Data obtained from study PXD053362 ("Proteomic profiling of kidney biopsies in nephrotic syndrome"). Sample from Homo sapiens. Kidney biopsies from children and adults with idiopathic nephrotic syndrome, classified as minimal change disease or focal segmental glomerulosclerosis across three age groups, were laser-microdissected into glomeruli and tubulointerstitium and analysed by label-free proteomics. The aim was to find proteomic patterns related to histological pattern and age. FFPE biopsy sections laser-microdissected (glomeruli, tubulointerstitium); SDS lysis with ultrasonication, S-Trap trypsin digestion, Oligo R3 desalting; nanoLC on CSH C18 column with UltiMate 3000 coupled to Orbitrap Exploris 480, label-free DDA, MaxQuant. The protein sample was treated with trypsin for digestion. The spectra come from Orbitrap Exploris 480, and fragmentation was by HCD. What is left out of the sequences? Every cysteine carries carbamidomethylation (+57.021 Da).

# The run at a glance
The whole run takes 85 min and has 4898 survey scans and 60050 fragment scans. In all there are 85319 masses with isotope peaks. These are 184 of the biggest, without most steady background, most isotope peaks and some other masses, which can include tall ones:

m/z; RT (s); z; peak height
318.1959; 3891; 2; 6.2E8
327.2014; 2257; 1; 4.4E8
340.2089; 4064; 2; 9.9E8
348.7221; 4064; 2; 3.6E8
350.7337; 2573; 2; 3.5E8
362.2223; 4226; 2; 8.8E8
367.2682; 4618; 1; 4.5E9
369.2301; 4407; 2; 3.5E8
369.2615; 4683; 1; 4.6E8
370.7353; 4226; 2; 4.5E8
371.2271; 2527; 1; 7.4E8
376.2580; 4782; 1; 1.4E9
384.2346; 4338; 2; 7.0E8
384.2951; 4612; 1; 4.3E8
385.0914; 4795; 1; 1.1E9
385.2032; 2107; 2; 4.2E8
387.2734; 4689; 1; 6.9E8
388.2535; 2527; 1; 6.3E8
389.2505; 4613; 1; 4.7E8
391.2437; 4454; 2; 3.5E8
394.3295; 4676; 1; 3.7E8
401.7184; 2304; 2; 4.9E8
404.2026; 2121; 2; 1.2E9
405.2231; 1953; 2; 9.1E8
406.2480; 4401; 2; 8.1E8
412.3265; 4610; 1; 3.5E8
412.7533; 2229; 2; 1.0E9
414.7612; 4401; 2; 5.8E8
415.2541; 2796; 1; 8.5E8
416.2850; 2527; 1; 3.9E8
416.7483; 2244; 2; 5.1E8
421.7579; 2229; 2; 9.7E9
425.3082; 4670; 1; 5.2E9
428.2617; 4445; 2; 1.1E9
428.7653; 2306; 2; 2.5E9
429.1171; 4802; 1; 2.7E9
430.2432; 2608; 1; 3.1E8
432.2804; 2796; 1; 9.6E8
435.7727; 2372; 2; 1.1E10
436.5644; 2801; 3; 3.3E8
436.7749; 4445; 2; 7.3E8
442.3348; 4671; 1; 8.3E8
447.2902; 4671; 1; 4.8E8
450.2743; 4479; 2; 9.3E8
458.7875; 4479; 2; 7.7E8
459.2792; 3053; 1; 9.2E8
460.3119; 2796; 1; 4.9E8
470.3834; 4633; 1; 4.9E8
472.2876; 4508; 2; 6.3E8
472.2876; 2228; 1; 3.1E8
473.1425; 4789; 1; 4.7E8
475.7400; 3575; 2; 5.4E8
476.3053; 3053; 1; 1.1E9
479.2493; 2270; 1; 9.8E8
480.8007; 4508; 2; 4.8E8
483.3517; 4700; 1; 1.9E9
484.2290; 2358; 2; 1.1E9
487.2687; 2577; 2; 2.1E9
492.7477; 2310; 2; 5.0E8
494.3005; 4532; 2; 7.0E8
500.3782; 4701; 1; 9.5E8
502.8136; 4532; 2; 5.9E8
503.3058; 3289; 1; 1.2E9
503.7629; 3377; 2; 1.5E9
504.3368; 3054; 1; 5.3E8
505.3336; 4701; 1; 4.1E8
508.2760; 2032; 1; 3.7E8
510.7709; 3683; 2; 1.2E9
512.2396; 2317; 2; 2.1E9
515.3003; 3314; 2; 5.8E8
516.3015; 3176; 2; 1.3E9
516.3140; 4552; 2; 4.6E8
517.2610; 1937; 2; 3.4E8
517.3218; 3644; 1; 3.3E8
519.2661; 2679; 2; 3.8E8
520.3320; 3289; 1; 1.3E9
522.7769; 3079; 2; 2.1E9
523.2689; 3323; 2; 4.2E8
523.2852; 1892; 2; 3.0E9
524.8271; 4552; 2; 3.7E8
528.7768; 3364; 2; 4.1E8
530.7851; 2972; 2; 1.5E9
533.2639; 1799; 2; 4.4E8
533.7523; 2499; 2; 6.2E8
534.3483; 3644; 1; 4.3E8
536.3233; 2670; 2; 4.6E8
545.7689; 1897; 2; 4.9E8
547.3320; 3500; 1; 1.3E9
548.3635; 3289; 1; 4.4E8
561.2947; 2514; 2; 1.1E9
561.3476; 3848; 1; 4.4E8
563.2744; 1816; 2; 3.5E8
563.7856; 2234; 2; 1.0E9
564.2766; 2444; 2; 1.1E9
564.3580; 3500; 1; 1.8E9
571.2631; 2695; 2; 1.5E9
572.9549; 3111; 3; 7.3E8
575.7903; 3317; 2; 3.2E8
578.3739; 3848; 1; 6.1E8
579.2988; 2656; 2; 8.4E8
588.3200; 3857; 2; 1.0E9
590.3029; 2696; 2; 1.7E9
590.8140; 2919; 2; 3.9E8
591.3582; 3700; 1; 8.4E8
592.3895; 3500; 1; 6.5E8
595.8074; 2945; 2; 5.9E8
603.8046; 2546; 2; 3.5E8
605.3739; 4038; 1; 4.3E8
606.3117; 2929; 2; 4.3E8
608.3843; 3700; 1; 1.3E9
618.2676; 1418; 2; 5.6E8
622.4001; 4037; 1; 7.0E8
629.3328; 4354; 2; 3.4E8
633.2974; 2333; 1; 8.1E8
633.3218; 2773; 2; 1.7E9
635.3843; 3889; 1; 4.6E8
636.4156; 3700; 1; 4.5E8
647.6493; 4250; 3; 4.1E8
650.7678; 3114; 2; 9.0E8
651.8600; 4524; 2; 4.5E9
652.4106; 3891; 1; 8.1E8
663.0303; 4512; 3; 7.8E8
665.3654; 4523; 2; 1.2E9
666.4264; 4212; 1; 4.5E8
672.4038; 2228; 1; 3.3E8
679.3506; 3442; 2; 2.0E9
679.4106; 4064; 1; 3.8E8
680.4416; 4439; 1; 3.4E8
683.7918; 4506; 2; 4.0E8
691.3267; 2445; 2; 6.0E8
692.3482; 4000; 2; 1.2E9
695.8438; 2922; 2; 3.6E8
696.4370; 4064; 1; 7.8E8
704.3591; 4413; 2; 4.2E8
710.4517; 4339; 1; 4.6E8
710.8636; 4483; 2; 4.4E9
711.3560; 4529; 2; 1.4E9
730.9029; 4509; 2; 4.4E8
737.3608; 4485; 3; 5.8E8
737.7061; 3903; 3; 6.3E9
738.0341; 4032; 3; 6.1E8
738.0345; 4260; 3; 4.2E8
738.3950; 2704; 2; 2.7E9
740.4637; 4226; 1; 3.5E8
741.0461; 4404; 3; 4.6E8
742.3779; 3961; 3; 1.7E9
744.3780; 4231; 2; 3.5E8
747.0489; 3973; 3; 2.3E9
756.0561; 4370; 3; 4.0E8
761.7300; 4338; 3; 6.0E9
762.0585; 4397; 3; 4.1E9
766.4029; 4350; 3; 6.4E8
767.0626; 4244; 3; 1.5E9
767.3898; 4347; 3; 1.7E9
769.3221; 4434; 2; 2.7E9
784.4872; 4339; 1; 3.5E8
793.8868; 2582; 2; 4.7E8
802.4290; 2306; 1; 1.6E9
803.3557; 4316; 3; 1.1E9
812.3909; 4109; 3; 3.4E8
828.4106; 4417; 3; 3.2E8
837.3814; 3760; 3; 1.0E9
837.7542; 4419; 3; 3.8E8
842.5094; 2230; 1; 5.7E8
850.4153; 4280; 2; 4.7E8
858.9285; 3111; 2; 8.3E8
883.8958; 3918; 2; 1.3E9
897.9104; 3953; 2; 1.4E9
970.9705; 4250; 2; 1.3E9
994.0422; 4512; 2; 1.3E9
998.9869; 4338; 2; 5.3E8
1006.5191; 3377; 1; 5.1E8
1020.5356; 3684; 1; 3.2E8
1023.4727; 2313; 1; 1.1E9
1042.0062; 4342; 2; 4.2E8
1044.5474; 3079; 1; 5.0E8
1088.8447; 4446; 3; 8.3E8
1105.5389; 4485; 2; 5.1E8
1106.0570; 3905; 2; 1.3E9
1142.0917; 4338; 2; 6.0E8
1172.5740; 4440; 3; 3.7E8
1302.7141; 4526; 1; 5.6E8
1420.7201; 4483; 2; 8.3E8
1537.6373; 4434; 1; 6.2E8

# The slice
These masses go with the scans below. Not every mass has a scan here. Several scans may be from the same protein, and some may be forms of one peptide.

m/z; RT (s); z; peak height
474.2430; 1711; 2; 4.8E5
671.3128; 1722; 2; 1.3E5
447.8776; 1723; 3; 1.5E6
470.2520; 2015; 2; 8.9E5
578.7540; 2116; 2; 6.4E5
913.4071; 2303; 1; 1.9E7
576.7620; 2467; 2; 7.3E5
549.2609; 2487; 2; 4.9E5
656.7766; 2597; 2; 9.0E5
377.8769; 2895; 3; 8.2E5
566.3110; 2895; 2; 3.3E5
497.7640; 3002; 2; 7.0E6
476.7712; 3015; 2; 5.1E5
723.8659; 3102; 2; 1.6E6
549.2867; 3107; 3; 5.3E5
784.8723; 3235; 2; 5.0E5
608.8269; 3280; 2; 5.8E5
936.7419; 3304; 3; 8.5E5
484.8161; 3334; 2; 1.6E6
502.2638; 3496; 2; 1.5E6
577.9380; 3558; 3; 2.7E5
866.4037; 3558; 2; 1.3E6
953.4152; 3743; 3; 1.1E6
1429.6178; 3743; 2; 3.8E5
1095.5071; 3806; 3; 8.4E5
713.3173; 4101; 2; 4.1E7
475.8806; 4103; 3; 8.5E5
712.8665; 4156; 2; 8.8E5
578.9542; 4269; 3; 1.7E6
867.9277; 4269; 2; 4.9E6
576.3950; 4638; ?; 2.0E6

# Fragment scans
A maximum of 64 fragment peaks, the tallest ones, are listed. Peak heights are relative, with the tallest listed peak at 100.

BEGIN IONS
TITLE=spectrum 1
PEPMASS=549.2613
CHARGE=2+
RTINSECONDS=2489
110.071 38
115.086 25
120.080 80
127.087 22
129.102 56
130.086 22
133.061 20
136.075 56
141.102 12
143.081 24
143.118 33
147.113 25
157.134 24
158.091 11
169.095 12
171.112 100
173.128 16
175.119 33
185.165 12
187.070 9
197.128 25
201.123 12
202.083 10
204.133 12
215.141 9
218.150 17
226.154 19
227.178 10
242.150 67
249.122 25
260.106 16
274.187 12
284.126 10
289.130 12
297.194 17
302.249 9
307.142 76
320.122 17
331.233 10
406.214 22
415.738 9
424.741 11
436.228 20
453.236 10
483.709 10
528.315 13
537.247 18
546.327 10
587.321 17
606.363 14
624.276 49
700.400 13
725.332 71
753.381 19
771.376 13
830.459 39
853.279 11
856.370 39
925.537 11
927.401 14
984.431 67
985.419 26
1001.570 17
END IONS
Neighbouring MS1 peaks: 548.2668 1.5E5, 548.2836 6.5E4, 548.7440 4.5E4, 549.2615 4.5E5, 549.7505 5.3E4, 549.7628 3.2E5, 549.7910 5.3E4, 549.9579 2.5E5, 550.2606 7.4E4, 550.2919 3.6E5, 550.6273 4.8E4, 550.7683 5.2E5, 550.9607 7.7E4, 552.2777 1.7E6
Candidate: LGAMTSMVCK
Confidence: 99%
Annotated peaks: 129.102 [y1-H2O], 130.086 [y1-NH3], 143.118 [a2], 147.113 [y1], 171.112 [b2], 242.150 [b3], 260.106 [GAM internal], 289.130 [y2-H2O], 307.142 [y2], 406.214 [y3], 483.709 [y9-H2O^2+], 537.247 [y4], 624.276 [y5], 725.332 [y6], 856.370 [y7], 927.401 [y8], 984.431 [y9]

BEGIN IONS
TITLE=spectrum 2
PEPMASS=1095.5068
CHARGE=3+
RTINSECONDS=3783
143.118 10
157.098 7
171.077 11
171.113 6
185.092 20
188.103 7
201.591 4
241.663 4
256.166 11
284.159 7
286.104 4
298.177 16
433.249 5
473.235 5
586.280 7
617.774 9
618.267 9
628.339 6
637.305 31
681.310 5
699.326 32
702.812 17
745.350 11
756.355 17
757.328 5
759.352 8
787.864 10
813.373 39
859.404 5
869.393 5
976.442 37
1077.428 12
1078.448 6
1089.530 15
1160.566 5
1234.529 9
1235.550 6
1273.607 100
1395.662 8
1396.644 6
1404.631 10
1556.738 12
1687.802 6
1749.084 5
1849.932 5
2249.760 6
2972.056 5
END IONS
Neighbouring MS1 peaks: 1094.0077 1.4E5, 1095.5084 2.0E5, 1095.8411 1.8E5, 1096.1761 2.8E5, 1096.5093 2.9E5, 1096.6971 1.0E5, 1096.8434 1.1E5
Candidate: SQVFSTAADGQTQVEIKVCQGEREMAGDN[Deamidated]K
Confidence: 20%
Next best: SQ[Deamidated]VFSTAADGQTQVEIKVCQGEREMAGDNK (5%); SVVPESDTSERSSMTSGSSESDIPQENKVSK (5%)
Annotated peaks (first sequence): 188.103 [a2], 618.267 [y11^2+], 859.404 [y15-H2O^2+], 1089.530 [b20^2+], 1235.550 [y11], 1273.607 [y23-H2O^2+]

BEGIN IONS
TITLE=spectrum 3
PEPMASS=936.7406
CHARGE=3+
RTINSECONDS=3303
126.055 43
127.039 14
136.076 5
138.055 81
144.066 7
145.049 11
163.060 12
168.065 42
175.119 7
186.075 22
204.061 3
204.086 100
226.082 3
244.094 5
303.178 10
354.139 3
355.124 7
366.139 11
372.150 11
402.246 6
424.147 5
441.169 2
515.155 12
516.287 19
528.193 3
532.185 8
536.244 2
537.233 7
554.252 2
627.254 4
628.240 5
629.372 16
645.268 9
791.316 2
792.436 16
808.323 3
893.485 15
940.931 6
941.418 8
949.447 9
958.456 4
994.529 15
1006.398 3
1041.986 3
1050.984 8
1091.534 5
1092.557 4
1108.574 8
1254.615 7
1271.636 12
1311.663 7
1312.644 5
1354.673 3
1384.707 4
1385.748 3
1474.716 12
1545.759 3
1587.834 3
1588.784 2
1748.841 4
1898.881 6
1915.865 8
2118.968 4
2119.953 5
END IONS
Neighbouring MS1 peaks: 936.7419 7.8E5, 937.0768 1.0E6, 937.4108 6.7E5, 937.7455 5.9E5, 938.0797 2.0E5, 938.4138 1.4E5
Candidate: QDQCIYN[Glycan:HexNAc2Hex3]TTYLNVQR
Confidence: 90%
Annotated peaks: 136.076 [imm Y], 138.055 [HexNAc fragment], 144.066 [HexNAc fragment], 168.065 [HexNAc-2H2O], 175.119 [y1], 186.075 [HexNAc-H2O], 204.086 [HexNAc], 226.082 [b2-H2O], 244.094 [b2], 303.178 [y2], 354.139 [b3-H2O], 355.124 [b3-NH3], 366.139 [HexHexNAc], 372.150 [b3], 402.246 [y3], 515.155 [b4-NH3], 516.287 [y4], 528.193 [Hex2HexNAc], 532.185 [b4], 627.254 [b5-H2O], 628.240 [b5-NH3], 629.372 [y5], 645.268 [b5], 792.436 [y6], 808.323 [b6], 893.485 [y7], 958.456 [Y0^2+], 994.529 [y8], 1006.398 [b8-NH3], 1091.534 [y9-NH3], 1108.574 [y9], 1254.615 [y10-NH3], 1271.636 [y10], 1384.707 [y11], 2118.968 [Y1]

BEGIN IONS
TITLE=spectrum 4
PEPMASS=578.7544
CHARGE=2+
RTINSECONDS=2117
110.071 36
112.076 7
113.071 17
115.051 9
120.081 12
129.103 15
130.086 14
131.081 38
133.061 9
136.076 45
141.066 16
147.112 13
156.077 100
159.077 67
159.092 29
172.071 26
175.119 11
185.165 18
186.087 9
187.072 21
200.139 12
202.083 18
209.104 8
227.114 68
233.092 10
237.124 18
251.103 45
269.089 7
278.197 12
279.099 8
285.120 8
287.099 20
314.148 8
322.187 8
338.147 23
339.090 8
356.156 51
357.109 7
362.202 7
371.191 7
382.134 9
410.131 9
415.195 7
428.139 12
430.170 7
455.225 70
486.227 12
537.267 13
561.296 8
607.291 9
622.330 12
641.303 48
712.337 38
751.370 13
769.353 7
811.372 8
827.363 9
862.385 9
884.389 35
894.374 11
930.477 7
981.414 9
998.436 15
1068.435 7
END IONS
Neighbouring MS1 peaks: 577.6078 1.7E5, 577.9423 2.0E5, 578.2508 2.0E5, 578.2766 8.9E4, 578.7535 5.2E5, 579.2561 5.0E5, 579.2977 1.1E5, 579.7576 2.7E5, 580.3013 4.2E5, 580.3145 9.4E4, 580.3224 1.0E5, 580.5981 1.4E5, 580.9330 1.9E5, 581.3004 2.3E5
Candidate: ASNGDAWVEAH
Confidence: 99%
Annotated peaks: 110.071 [imm H], 131.081 [a2], 141.066 [b2-H2O], 156.077 [y1], 159.077 [b2], 159.092 [imm W], 172.071 [NG internal], 187.072 [DA internal], 202.083 [SN internal], 209.104 [y2-H2O], 227.114 [y2], 287.099 [NGD internal], 338.147 [y3-H2O], 356.156 [y3], 415.195 [WVE internal], 428.139 [b5-NH3], 430.170 [GDAW internal], 455.225 [y4], 641.303 [y5], 712.337 [y6], 827.363 [y7], 884.389 [y8], 981.414 [y9-NH3], 998.436 [y9], 1068.435 [y10-NH3]

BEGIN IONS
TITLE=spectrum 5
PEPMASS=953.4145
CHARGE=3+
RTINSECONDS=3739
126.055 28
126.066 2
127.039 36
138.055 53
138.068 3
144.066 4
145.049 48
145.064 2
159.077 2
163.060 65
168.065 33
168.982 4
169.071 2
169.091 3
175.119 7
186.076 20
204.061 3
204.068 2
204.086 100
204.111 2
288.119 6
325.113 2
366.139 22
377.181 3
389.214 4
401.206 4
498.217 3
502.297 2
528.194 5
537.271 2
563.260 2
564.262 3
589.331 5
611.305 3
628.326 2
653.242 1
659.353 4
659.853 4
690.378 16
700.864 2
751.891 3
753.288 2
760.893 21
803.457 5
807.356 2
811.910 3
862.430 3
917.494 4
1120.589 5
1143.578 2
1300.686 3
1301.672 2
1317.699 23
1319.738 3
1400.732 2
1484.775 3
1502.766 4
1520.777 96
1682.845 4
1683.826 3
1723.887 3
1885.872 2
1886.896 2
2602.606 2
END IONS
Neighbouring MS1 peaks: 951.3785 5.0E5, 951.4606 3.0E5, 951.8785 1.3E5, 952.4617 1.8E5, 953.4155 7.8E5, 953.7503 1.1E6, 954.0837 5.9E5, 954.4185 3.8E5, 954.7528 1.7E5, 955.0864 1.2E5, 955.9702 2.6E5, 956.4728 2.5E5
Candidate: TGEIN[Glycan:HexNAc2Hex7]ITSIVDR
Confidence: 90%
Annotated peaks: 138.055 [HexNAc fragment], 144.066 [HexNAc fragment], 159.077 [b2], 168.065 [HexNAc-2H2O], 169.071 [HexNAc-2H2O 13C], 175.119 [y1], 186.076 [HexNAc-H2O], 204.086 [HexNAc], 288.119 [b3], 366.139 [HexHexNAc], 389.214 [y3], 401.206 [b4], 498.217 [b5-NH3], 502.297 [y4], 528.194 [Hex2HexNAc], 589.331 [y5], 611.305 [b6-NH3], 628.326 [b6], 659.353 [Y0^2+], 659.853 [Y0^2+ 13C], 690.378 [y6], 760.893 [Y1^2+], 803.457 [y7], 862.430 [Y2^2+], 917.494 [y8], 1143.578 [b11], 1317.699 [Y0], 1520.777 [Y1], 1723.887 [Y2]

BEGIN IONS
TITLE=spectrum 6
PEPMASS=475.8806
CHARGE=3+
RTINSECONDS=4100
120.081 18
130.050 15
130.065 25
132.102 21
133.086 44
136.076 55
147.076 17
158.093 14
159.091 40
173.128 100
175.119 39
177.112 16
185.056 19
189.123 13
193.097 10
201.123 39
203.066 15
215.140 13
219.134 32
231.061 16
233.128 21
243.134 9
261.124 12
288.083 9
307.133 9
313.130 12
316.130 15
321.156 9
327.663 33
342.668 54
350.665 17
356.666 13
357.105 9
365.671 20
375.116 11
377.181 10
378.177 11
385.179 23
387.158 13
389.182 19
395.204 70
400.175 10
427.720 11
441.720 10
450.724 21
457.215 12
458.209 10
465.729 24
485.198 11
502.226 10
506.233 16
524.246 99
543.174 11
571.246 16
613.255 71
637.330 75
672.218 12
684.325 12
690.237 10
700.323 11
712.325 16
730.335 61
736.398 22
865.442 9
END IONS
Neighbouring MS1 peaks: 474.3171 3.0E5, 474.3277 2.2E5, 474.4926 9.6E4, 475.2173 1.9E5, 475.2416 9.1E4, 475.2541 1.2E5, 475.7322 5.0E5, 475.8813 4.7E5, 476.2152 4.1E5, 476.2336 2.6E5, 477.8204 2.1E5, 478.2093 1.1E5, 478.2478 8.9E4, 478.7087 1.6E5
Candidate: DDGSWEVIEGYR
Confidence: 99%
Annotated peaks: 136.076 [imm Y], 158.093 [y1-NH3], 159.091 [imm W], 175.119 [y1], 203.066 [a2], 231.061 [b2], 288.083 [b3], 321.156 [y2-NH3], 357.105 [b4-H2O], 375.116 [b4], 378.177 [y3-NH3], 395.204 [y3], 502.226 [SWEV internal], 506.233 [y4-H2O], 524.246 [y4], 637.330 [y5], 690.237 [b6], 736.398 [y6], 865.442 [y7]

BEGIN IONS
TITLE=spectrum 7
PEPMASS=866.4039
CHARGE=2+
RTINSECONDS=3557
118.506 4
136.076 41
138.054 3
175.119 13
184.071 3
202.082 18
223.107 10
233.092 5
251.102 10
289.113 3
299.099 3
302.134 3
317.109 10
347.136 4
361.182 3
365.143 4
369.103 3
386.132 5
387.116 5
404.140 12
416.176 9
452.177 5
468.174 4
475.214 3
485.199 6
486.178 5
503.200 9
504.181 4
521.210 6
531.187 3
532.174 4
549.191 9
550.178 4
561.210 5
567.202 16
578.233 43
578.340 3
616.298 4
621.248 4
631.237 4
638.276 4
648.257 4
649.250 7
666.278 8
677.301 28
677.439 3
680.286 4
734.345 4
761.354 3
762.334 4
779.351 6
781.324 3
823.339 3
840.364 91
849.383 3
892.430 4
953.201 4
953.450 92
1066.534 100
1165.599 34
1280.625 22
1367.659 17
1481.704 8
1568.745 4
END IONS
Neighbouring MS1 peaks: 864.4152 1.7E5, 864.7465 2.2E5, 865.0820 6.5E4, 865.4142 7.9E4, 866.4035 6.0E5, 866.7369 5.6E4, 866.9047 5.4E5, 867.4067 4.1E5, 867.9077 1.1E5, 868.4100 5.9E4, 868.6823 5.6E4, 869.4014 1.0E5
Candidate: YSNSDVIIYVGCGER
Confidence: 99%
Annotated peaks: 136.076 [imm Y], 175.119 [y1], 184.071 [SN-H2O internal], 202.082 [SN internal], 223.107 [a2], 233.092 [b2-H2O], 251.102 [b2], 289.113 [SNS internal], 299.099 [NSD-H2O internal], 302.134 [SDV internal], 317.109 [NSD internal], 347.136 [b3-H2O], 361.182 [y3], 365.143 [b3], 404.140 [SNSD internal], 416.176 [NSDV internal], 452.177 [b4], 503.200 [y4-H2O], 504.181 [y4-NH3], 521.210 [y4], 549.191 [b5-H2O], 550.178 [b5-NH3], 561.210 [y5-NH3], 567.202 [b5], 578.233 [y5], 638.276 [a6], 648.257 [b6-H2O], 649.250 [b6-NH3], 666.278 [b6], 677.301 [y6], 761.354 [b7-H2O], 762.334 [b7-NH3], 779.351 [b7], 823.339 [y7-NH3], 840.364 [y7], 892.430 [b8], 953.450 [y8], 1066.534 [y9], 1165.599 [y10], 1280.625 [y11], 1367.659 [y12], 1481.704 [y13], 1568.745 [y14]

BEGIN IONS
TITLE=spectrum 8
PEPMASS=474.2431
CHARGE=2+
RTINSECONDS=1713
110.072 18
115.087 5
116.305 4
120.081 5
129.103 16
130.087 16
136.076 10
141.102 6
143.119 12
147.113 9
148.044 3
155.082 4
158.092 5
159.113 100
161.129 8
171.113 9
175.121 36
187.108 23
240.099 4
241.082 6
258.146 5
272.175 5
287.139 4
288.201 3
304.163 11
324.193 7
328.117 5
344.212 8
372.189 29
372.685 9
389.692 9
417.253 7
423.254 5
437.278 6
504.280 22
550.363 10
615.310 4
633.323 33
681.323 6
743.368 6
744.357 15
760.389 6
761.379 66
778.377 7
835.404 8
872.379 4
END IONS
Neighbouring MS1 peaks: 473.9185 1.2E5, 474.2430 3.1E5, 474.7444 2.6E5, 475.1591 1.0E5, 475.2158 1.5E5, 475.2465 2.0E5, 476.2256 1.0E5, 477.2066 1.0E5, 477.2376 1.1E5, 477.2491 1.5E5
Candidate: SVQESLER
Confidence: 99%
Annotated peaks: 158.092 [y1-NH3], 159.113 [a2], 175.121 [y1], 187.108 [b2], 287.139 [y2-NH3], 304.163 [y2], 372.189 [y6-H2O^2+], 372.685 [y6-NH3^2+], 417.253 [y3], 504.280 [y4], 615.310 [y5-H2O], 633.323 [y5], 743.368 [y6-H2O], 744.357 [y6-NH3], 761.379 [y6]

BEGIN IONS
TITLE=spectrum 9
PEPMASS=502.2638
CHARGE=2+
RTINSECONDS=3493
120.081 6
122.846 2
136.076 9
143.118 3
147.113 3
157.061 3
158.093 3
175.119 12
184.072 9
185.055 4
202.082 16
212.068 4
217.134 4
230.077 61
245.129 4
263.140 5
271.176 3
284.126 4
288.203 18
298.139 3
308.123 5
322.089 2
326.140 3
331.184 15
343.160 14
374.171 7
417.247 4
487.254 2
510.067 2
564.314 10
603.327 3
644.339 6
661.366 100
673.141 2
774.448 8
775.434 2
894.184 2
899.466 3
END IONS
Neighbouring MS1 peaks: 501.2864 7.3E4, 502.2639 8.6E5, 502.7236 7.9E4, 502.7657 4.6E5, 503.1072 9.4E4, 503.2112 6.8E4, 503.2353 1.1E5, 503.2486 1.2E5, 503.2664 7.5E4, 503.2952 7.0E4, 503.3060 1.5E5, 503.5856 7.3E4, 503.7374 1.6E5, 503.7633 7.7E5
Candidate: NDIPFELR
Confidence: 99%
Annotated peaks: 120.081 [imm F], 158.093 [y1-NH3], 175.119 [y1], 202.082 [a2], 212.068 [b2-H2O], 217.134 [PF-CO internal], 230.077 [b2], 245.129 [PF internal], 271.176 [y2-NH3], 288.203 [y2], 331.184 [y5^2+], 343.160 [b3], 374.171 [PFE internal], 417.247 [y3], 487.254 [IPFE internal], 564.314 [y4], 644.339 [y5-NH3], 661.366 [y5], 774.448 [y6]

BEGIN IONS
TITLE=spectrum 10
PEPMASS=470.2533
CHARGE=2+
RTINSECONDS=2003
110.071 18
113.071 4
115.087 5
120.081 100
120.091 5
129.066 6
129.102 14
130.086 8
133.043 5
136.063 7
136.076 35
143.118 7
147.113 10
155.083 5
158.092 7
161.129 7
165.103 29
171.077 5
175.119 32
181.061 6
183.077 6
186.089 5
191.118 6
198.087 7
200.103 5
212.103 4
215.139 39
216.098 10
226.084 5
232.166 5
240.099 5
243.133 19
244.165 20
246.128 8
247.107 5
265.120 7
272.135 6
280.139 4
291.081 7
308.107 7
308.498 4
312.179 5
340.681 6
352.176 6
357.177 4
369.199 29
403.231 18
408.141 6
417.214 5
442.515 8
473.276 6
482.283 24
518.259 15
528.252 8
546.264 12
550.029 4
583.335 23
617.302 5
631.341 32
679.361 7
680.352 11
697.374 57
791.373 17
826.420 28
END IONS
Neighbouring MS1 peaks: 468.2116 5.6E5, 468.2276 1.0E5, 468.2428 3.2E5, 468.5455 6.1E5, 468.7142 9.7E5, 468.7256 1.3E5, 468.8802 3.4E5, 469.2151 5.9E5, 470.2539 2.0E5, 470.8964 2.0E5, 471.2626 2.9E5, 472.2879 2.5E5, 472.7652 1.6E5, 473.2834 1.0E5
Candidate: LENTIGHR
Confidence: 99%
Annotated peaks: 110.071 [imm H], 158.092 [y1-NH3], 175.119 [y1], 215.139 [a2], 243.133 [b2], 312.179 [y2], 340.681 [y6-NH3^2+], 352.176 [y3-NH3], 357.177 [b3], 369.199 [y3], 482.283 [y4], 583.335 [y5], 679.361 [y6-H2O], 680.352 [y6-NH3], 697.374 [y6], 826.420 [y7]

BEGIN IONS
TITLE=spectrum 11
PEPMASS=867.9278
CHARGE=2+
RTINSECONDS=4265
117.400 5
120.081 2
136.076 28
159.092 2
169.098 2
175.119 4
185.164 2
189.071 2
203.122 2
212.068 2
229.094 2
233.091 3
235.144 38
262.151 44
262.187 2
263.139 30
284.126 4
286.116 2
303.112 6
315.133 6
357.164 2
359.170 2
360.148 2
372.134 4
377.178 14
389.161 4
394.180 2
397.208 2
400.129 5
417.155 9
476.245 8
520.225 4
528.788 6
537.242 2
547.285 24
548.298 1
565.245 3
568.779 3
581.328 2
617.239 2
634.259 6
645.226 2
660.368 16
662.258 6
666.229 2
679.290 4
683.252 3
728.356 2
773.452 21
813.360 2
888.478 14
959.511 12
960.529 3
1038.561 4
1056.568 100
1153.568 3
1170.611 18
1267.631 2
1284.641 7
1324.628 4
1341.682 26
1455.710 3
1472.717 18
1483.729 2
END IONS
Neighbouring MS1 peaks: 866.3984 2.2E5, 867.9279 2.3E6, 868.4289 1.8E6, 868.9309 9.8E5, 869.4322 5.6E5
Candidate: YVMGNNPADLLAVDSR
Confidence: 99%
Annotated peaks: 136.076 [imm Y], 169.098 [PA internal], 175.119 [y1], 189.071 [MG internal], 229.094 [NN internal], 235.144 [a2], 262.151 [y2], 263.139 [b2], 284.126 [PAD internal], 286.116 [GNN internal], 303.112 [MGN internal], 359.170 [y3-H2O], 360.148 [y3-NH3], 377.178 [y3], 394.180 [b3], 397.208 [PADL internal], 417.155 [MGNN internal], 476.245 [y4], 528.788 [y10^2+], 547.285 [y5], 565.245 [b5], 581.328 [PADLLA internal], 660.368 [y6], 662.258 [b6-NH3], 679.290 [b6], 728.356 [y14-NH3^2+], 773.452 [y7], 888.478 [y8], 959.511 [y9], 1038.561 [y10-H2O], 1056.568 [y10], 1170.611 [y11], 1267.631 [y12-NH3], 1341.682 [y13], 1472.717 [y14]

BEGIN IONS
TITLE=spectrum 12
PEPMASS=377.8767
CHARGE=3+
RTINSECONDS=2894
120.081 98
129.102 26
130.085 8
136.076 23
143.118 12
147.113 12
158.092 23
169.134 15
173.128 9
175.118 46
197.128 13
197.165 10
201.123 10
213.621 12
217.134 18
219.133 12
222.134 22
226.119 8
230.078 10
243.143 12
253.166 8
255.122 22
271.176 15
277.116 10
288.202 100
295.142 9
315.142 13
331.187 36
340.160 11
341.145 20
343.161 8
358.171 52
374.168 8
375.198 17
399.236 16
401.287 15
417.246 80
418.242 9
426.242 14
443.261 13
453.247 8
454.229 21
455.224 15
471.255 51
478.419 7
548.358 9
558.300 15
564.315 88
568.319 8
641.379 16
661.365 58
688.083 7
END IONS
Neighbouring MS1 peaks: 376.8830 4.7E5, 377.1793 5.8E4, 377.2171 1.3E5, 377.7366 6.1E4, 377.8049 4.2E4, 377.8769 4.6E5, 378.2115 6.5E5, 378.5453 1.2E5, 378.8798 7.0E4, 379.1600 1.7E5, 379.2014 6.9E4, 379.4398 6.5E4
Against scan 9, this peptide measures about 128.10 Da heavier. Shared peaks include that scan's y1, y2, y3, y4, y5 and y5^2+. Shifted by that mass: scan 9's b2 to 358.171 (b3 here), b3 to 471.255 (b4 here).
Candidate: KNDIPFELR
Confidence: 99%
Annotated peaks: 120.081 [imm F], 158.092 [y1-NH3], 175.118 [y1], 226.119 [b2-NH3], 230.078 [ND internal], 243.143 [b2], 271.176 [y2-NH3], 277.116 [FE internal], 288.202 [y2], 331.187 [y5^2+], 340.160 [b3-H2O], 341.145 [b3-NH3], 343.161 [NDI internal], 358.171 [b3], 374.168 [PFE internal], 399.236 [y3-H2O], 417.246 [y3], 443.261 [a4], 453.247 [b4-H2O], 454.229 [b4-NH3], 471.255 [b4], 564.315 [y4], 661.365 [y5]

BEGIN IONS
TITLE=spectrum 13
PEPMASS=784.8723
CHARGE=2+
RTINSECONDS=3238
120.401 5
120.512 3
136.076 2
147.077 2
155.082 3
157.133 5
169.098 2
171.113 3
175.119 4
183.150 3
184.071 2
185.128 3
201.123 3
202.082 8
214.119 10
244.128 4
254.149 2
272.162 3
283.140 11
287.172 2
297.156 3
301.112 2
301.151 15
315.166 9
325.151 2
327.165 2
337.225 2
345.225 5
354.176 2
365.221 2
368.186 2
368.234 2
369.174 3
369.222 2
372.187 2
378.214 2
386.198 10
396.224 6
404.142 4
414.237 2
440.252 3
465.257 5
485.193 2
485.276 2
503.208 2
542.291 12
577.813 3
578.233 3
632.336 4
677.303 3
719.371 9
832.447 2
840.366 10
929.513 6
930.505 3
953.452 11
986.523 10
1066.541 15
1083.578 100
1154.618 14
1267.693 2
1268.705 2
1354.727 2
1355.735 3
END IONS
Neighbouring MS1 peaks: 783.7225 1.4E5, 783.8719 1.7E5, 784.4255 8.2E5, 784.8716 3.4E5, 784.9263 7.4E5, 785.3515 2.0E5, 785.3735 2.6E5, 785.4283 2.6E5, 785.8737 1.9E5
Compared with scan 7, this peptide measures about 163.06 Da lighter. Shared peaks include that scan's y1, y5, y6, y7, y8 and y9. Moved by the same mass: scan 7's b3 to 202.082 (b2 here), b5 to 404.142 (b4 here), b6 to 503.208 (b5 here).
Candidate: SNSDVIIYVGCGER
Confidence: 99%
Annotated peaks: 136.076 [imm Y], 175.119 [y1], 184.071 [b2-H2O], 202.082 [b2], 404.142 [b4], 503.208 [b5], 578.233 [y5], 677.303 [y6], 840.366 [y7], 953.452 [y8], 1066.541 [y9]

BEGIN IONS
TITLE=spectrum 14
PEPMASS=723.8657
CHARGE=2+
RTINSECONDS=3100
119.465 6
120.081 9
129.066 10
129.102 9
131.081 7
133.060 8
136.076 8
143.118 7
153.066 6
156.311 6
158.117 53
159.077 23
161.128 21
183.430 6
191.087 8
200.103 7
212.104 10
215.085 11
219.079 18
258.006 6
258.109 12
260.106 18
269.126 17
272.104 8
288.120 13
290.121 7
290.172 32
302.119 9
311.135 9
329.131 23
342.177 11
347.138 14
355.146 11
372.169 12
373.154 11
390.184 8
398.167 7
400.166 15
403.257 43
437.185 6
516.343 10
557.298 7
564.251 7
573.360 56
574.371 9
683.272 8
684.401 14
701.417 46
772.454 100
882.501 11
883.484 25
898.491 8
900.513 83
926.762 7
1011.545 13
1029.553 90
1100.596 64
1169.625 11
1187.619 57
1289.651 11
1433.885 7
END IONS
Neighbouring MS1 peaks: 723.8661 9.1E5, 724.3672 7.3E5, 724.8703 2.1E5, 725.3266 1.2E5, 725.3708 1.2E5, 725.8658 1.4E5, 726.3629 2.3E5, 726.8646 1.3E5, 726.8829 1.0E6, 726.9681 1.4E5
Candidate: AGMSAEQAQGLLEK[Methyl]
Confidence: 75%
Next best: AGMSAEQAQGLLE[Methyl]K (10%)
The doubt is over which residue is modified.
Annotated peaks (first sequence): 129.066 [b2], 131.081 [SA-CO internal], 143.118 [y1-H2O], 159.077 [SA internal], 161.128 [y1], 200.103 [QA internal], 219.079 [MS internal], 258.109 [EQ internal], 260.106 [b3], 288.120 [SAE internal], 290.172 [y2], 329.131 [b4-H2O], 347.138 [b4], 400.166 [b5-H2O], 403.257 [y3], 516.343 [y4], 573.360 [y5], 684.401 [y6-NH3], 701.417 [y6], 772.454 [y7], 882.501 [y8-H2O], 883.484 [y8-NH3], 900.513 [y8], 1011.545 [y9-H2O], 1029.553 [y9], 1100.596 [y10], 1169.625 [y11-H2O], 1187.619 [y11]

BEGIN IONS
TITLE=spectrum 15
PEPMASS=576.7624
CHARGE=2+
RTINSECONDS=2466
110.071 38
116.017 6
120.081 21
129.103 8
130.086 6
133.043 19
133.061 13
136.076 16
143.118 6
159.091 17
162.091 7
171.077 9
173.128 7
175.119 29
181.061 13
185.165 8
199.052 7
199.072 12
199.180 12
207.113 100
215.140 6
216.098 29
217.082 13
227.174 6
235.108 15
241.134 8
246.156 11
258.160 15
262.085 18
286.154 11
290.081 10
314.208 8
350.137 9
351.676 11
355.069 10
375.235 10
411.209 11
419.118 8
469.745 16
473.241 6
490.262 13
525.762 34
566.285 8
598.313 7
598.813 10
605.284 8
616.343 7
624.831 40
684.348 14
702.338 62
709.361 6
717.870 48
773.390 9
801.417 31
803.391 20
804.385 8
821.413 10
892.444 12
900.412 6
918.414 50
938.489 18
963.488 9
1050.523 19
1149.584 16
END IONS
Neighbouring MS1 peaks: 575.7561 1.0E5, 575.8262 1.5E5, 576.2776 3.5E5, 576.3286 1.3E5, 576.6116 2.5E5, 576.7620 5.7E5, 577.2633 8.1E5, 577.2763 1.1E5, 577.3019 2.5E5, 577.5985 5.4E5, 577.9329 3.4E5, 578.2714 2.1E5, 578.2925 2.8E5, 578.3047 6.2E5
Candidate: SFDTPDDSIR
Confidence: 99%
Annotated peaks: 120.081 [imm F], 175.119 [y1], 207.113 [a2], 235.108 [b2], 350.137 [b3], 351.676 [y6^2+], 375.235 [y3], 473.241 [y4-NH3], 490.262 [y4], 605.284 [y5], 702.338 [y6], 803.391 [y7], 900.412 [y8-H2O], 918.414 [y8]

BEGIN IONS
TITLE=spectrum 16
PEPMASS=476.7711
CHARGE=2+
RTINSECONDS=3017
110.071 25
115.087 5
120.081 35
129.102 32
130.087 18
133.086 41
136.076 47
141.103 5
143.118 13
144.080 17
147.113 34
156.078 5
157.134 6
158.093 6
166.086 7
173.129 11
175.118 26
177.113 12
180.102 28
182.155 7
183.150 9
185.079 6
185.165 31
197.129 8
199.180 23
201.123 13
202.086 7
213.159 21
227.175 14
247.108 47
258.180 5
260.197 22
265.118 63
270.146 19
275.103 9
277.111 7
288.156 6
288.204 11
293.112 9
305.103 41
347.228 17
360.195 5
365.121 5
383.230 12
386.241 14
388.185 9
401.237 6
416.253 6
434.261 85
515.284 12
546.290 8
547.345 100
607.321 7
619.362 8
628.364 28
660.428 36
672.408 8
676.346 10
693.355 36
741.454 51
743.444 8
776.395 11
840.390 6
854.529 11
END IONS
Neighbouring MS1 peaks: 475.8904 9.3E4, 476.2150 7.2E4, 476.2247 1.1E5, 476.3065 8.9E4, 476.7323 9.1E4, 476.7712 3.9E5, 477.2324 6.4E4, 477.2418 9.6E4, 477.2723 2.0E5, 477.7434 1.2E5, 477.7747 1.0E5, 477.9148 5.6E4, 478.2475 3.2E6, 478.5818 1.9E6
Candidate: EYIISSLK
Confidence: 99%
Annotated peaks: 129.102 [y1-H2O], 130.087 [y1-NH3], 136.076 [imm Y], 147.113 [y1], 260.197 [y2], 265.118 [a2], 270.146 [ISS-H2O internal], 275.103 [b2-H2O], 288.156 [ISS internal], 293.112 [b2], 347.228 [y3], 388.185 [b3-H2O], 401.237 [IISS internal], 416.253 [y4-H2O], 434.261 [y4], 547.345 [y5], 660.428 [y6]

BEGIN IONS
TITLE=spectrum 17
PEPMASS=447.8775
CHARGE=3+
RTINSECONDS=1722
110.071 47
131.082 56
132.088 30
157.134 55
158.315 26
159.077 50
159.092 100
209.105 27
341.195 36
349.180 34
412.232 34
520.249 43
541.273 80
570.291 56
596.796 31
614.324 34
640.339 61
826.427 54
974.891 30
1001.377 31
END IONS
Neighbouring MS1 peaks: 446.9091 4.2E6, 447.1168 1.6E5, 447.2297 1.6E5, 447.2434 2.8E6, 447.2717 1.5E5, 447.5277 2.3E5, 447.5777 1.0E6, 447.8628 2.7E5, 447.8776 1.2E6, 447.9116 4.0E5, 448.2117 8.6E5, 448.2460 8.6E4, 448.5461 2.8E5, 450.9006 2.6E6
Against scan 4, this peptide measures about 185.12 Da heavier. Recurring here: scan 4's b2. Moved by the same mass: that scan's y1 to 341.195 (y3 here), y2 to 412.232 (y4 here), y3 to 541.273 (y5 here), y4 to 640.339 (y6 here), y5 to 826.427 (y7 here).
Candidate: ASNGDAWVEAHGK
Confidence: 99%
Annotated peaks: 110.071 [imm H], 131.082 [a2], 159.077 [b2], 159.092 [imm W], 209.105 [AH internal], 341.195 [y3], 412.232 [y4], 541.273 [y5], 640.339 [y6], 826.427 [y7]

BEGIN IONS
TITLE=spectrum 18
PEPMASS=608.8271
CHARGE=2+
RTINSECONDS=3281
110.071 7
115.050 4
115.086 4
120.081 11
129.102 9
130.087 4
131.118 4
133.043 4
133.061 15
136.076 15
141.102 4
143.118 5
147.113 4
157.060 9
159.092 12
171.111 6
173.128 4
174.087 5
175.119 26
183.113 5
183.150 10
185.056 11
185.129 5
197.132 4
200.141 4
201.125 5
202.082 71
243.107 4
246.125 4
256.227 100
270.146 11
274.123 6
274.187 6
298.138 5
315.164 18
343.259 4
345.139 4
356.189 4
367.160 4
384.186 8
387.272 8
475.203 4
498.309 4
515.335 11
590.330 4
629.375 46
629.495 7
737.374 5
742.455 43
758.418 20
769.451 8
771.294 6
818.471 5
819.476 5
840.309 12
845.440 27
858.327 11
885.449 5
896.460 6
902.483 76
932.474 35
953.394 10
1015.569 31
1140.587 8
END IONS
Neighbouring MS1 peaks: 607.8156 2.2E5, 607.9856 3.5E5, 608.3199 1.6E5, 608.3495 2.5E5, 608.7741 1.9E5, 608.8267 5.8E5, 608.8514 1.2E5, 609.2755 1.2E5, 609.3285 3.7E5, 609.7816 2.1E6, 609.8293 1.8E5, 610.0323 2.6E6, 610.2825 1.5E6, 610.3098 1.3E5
Candidate: SNLCINQLVR
Confidence: 99%
Annotated peaks: 133.043 [imm C(cam)], 174.087 [a2], 175.119 [y1], 185.056 [b2-NH3], 202.082 [b2], 243.107 [NQ internal], 246.125 [LC-CO internal], 274.123 [LC internal], 274.187 [y2], 298.138 [b3-NH3], 315.164 [b3], 387.272 [y3], 475.203 [b4], 498.309 [y4-NH3], 515.335 [y4], 629.375 [y5], 742.455 [y6], 885.449 [y7-NH3], 902.483 [y7], 1015.569 [y8]

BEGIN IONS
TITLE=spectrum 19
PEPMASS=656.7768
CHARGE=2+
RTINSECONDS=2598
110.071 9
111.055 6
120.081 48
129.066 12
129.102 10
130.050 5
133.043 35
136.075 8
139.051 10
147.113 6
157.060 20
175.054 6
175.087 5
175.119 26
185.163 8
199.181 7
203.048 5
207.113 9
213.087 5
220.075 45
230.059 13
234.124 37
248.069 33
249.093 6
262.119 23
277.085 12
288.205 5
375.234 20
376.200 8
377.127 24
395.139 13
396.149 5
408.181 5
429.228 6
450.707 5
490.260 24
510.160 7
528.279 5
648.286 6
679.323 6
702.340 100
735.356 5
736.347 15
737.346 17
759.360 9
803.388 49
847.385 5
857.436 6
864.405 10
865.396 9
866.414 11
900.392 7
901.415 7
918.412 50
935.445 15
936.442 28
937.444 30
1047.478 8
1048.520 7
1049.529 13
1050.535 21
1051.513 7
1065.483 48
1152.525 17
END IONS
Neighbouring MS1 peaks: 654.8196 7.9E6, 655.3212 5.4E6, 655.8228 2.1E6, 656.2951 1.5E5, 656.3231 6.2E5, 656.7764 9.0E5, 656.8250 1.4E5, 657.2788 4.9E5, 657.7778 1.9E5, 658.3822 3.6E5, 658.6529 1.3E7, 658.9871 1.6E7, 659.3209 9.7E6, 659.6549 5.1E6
Relative to scan 15, the neutral mass is about 160.03 Da heavier. Recurring here: scan 15's y1, y3, y4, y6, y7 and y8. Shifted by that mass: that scan's b2 to 395.139 (b3 here), b3 to 510.160 (b4 here).
Candidate: CSFDTPDDSIR
Confidence: 99%
Annotated peaks: 120.081 [imm F], 133.043 [a1], 175.119 [y1], 213.087 [PD internal], 220.075 [a2], 230.059 [b2-H2O], 248.069 [b2], 288.205 [y2], 375.234 [y3], 377.127 [b3-H2O], 395.139 [b3], 450.707 [y8-H2O^2+], 490.260 [y4], 510.160 [b4], 702.340 [y6], 803.388 [y7], 900.392 [y8-H2O], 918.412 [y8], 1047.478 [y9-H2O], 1065.483 [y9], 1152.525 [y10]

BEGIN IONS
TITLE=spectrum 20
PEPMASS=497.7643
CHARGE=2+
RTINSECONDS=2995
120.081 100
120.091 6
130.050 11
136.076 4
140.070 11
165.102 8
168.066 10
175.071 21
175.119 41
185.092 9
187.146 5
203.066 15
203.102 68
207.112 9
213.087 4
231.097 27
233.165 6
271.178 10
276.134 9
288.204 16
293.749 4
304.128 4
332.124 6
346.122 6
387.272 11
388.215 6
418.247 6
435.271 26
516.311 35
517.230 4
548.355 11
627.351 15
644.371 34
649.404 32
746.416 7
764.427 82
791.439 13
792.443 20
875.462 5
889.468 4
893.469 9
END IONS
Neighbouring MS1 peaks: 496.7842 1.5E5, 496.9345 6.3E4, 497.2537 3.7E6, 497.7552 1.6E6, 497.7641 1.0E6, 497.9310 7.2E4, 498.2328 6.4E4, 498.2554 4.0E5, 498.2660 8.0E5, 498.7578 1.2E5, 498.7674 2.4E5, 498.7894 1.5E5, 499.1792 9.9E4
Candidate: TEDTIFLR
Confidence: 99%
Annotated peaks: 120.081 [imm F], 175.119 [y1], 203.102 [a2], 213.087 [b2-H2O], 231.097 [b2], 271.178 [y2-NH3], 288.204 [y2], 346.122 [b3], 418.247 [y3-NH3], 435.271 [y3], 548.355 [y4], 649.404 [y5], 746.416 [y6-H2O], 764.427 [y6], 875.462 [y7-H2O], 893.469 [y7]
Further peaks fit a co-eluting peptide: DSFQEVLR (2+), giving 203.066 [b2], 387.272 [y3], 516.311 [y4], 644.371 [y5], 791.439 [y6]

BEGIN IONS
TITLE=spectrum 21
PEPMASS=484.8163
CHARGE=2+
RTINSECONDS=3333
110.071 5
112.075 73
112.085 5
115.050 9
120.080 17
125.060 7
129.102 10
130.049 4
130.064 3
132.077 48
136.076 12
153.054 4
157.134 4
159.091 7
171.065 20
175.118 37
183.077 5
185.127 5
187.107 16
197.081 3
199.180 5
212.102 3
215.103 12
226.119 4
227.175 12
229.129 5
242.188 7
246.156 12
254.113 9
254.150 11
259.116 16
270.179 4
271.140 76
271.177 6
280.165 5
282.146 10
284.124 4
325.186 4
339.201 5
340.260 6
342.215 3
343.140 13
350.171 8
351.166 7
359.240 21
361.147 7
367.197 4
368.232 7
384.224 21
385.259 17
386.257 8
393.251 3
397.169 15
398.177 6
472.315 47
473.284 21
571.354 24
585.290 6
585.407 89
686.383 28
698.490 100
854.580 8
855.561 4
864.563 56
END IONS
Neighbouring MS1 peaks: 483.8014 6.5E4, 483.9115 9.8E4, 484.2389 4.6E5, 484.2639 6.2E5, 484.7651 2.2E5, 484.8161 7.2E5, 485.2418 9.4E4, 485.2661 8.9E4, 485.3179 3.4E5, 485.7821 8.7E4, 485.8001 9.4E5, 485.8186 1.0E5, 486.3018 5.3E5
Candidate: NK[Formyl]LILIAR
Confidence: 85%
Annotated peaks: 157.134 [IA-CO internal], 175.118 [y1], 185.127 [IA internal], 199.180 [LI-CO internal], 227.175 [LI internal], 229.129 [y2-NH3], 242.188 [K[Formyl]L-CO internal], 246.156 [y2], 254.113 [b2-NH3], 270.179 [K[Formyl]L internal], 271.140 [b2], 340.260 [LIL internal], 342.215 [y3-NH3], 359.240 [y3], 367.197 [b3-NH3], 384.224 [b3], 585.407 [y5], 698.490 [y6], 854.580 [y7]

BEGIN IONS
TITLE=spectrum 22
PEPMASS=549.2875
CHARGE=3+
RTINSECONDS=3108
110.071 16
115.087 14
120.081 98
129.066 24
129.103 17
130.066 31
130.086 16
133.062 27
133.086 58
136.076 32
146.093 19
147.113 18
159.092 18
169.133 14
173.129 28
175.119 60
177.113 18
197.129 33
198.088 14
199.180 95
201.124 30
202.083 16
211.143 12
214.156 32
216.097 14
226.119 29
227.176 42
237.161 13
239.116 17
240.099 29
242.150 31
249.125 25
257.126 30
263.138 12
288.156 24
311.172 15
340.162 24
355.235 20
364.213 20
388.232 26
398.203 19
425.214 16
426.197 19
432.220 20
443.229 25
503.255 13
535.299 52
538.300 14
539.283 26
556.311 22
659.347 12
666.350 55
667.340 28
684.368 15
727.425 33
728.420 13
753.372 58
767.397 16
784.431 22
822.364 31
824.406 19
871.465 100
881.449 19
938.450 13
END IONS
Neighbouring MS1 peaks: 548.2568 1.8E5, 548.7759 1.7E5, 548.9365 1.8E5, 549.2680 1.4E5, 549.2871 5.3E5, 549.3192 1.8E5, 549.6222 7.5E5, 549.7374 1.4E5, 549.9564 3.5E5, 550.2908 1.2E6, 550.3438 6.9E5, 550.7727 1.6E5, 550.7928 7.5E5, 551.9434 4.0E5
Candidate: LIQQPQNASMFVNR
Confidence: 99%
Annotated peaks: 120.081 [imm F], 175.119 [y1], 199.180 [a2], 227.176 [b2], 340.162 [PQN internal], 355.235 [b3], 388.232 [y3], 535.299 [y4], 666.350 [y5], 753.372 [y6], 824.406 [y7], 938.450 [y8]

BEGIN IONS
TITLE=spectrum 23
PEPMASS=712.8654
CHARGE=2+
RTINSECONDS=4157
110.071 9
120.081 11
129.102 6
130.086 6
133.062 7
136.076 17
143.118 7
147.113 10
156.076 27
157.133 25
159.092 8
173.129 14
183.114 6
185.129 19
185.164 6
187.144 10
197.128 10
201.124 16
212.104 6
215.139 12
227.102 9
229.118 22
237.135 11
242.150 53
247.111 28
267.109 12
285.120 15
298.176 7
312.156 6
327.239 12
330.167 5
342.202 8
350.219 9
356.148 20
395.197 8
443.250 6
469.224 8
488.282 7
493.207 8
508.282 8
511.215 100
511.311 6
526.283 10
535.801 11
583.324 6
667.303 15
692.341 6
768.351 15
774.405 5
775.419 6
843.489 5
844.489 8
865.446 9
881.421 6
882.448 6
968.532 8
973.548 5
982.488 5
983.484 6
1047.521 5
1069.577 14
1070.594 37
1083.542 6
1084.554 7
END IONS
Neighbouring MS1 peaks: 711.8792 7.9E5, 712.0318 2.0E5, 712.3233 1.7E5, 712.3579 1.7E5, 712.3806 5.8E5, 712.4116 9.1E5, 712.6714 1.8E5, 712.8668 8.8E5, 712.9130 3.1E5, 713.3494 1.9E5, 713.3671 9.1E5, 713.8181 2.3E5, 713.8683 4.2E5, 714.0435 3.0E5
Candidate: LDITTLTGVPEEH
Confidence: 99%
Annotated peaks: 110.071 [imm H], 156.076 [y1], 201.124 [a2], 229.118 [b2], 267.109 [y2-H2O], 285.120 [y2], 312.156 [DIT-H2O internal], 330.167 [DIT internal], 342.202 [b3], 356.148 [PEE internal], 443.250 [b4], 493.207 [y4-H2O], 511.215 [y4], 526.283 [b5-H2O], 667.303 [y6], 768.351 [y7], 982.488 [y9], 983.484 [y9 13C], 1083.542 [y10], 1084.554 [y10 13C]

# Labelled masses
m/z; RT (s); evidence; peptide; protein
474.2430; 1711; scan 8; SVQESLER; GLUD1 (or a close relative)
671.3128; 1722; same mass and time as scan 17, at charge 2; ASNGDAWVEAHGK; HSPA9
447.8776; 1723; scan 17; ASNGDAWVEAHGK; HSPA9
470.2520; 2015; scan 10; LENTIGHR; ECI1
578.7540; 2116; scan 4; ASNGDAWVEAH; HSPA9
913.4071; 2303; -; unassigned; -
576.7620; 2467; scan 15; SFDTPDDSIR; ABAT
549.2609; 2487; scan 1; LGAMTSMVCK; RBKS
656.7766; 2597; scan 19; CSFDTPDDSIR; ABAT
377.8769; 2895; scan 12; KNDIPFELR; GSTT1
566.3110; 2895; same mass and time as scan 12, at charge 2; KNDIPFELR; GSTT1
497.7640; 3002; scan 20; TEDTIFLR; ORM1 (or a close relative)
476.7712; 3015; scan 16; EYIISSLK; SLC17A3
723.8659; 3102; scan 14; AGMSAEQAQGLLEK[Methyl] (site uncertain); GSTK1
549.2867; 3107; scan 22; LIQQPQNASMFVNR; ABAT
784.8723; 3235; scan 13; SNSDVIIYVGCGER; ATP6V1A
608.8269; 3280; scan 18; SNLCINQLVR; IVD
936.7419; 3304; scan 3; QDQCIYN[Glycan:HexNAc2Hex3]TTYLNVQR; ORM1
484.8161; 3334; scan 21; NK[Formyl]LILIAR; ABAT
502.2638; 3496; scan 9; NDIPFELR; GSTT1
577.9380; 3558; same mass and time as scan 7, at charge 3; YSNSDVIIYVGCGER; ATP6V1A
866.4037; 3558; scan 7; YSNSDVIIYVGCGER; ATP6V1A
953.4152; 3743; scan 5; TGEIN[Glycan:HexNAc2Hex7]ITSIVDR; DSG1, a contaminant
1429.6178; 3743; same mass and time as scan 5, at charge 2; TGEIN[Glycan:HexNAc2Hex7]ITSIVDR; DSG1, a contaminant
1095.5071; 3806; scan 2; SQVFSTAADGQTQVEIKVCQGEREMAGDN[Deamidated]K (only a guess); HSPA9, if the peptide is right
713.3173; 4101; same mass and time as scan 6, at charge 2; DDGSWEVIEGYR; GLUD1 (or a close relative)
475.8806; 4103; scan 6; DDGSWEVIEGYR; GLUD1 (or a close relative)
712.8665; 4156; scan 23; LDITTLTGVPEEH; NDUFS4
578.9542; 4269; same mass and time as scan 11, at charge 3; YVMGNNPADLLAVDSR; DSG1, a contaminant
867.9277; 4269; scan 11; YVMGNNPADLLAVDSR; DSG1, a contaminant
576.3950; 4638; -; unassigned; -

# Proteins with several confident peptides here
- Scans 3 and 20: 2 peptides of Alpha-1-acid glycoprotein 1 (ORM1, P02763). These scans cover residues 74-81 and 87-101 of its 201 residues. 1 of the peptides could also come from a close relative.
- Scans 4 and 17: 2 peptides of Stress-70 protein, mitochondrial (HSPA9, P38646). These scans cover residues 147-159 of its 679 residues. Scan 2 may belong here too.
- Scans 5 and 11: 2 peptides of Desmoglein-1 (DSG1, Q02413), a common contaminant. These scans cover residues 106-117 and 423-438 of its 1049 residues.
- Scans 6 and 8: 2 peptides of Glutamate dehydrogenase 1, mitochondrial (GLUD1, P00367). These scans cover residues 125-136 and 469-476 of its 558 residues. Each could also come from a close relative.
- Scans 7 and 13: 2 peptides of V-type proton ATPase catalytic subunit A (ATP6V1A, P38606). These scans cover residues 266-280 of its 617 residues.
- Scans 9 and 12: 2 peptides of Glutathione S-transferase theta-1 (GSTT1, P30711). These scans cover residues 23-31 of its 240 residues.
- Scans 15, 19, 21 and 22: 4 peptides of 4-aminobutyrate aminotransferase, mitochondrial (ABAT, P80404). These scans cover residues 115-128 and 440-458 of its 500 residues.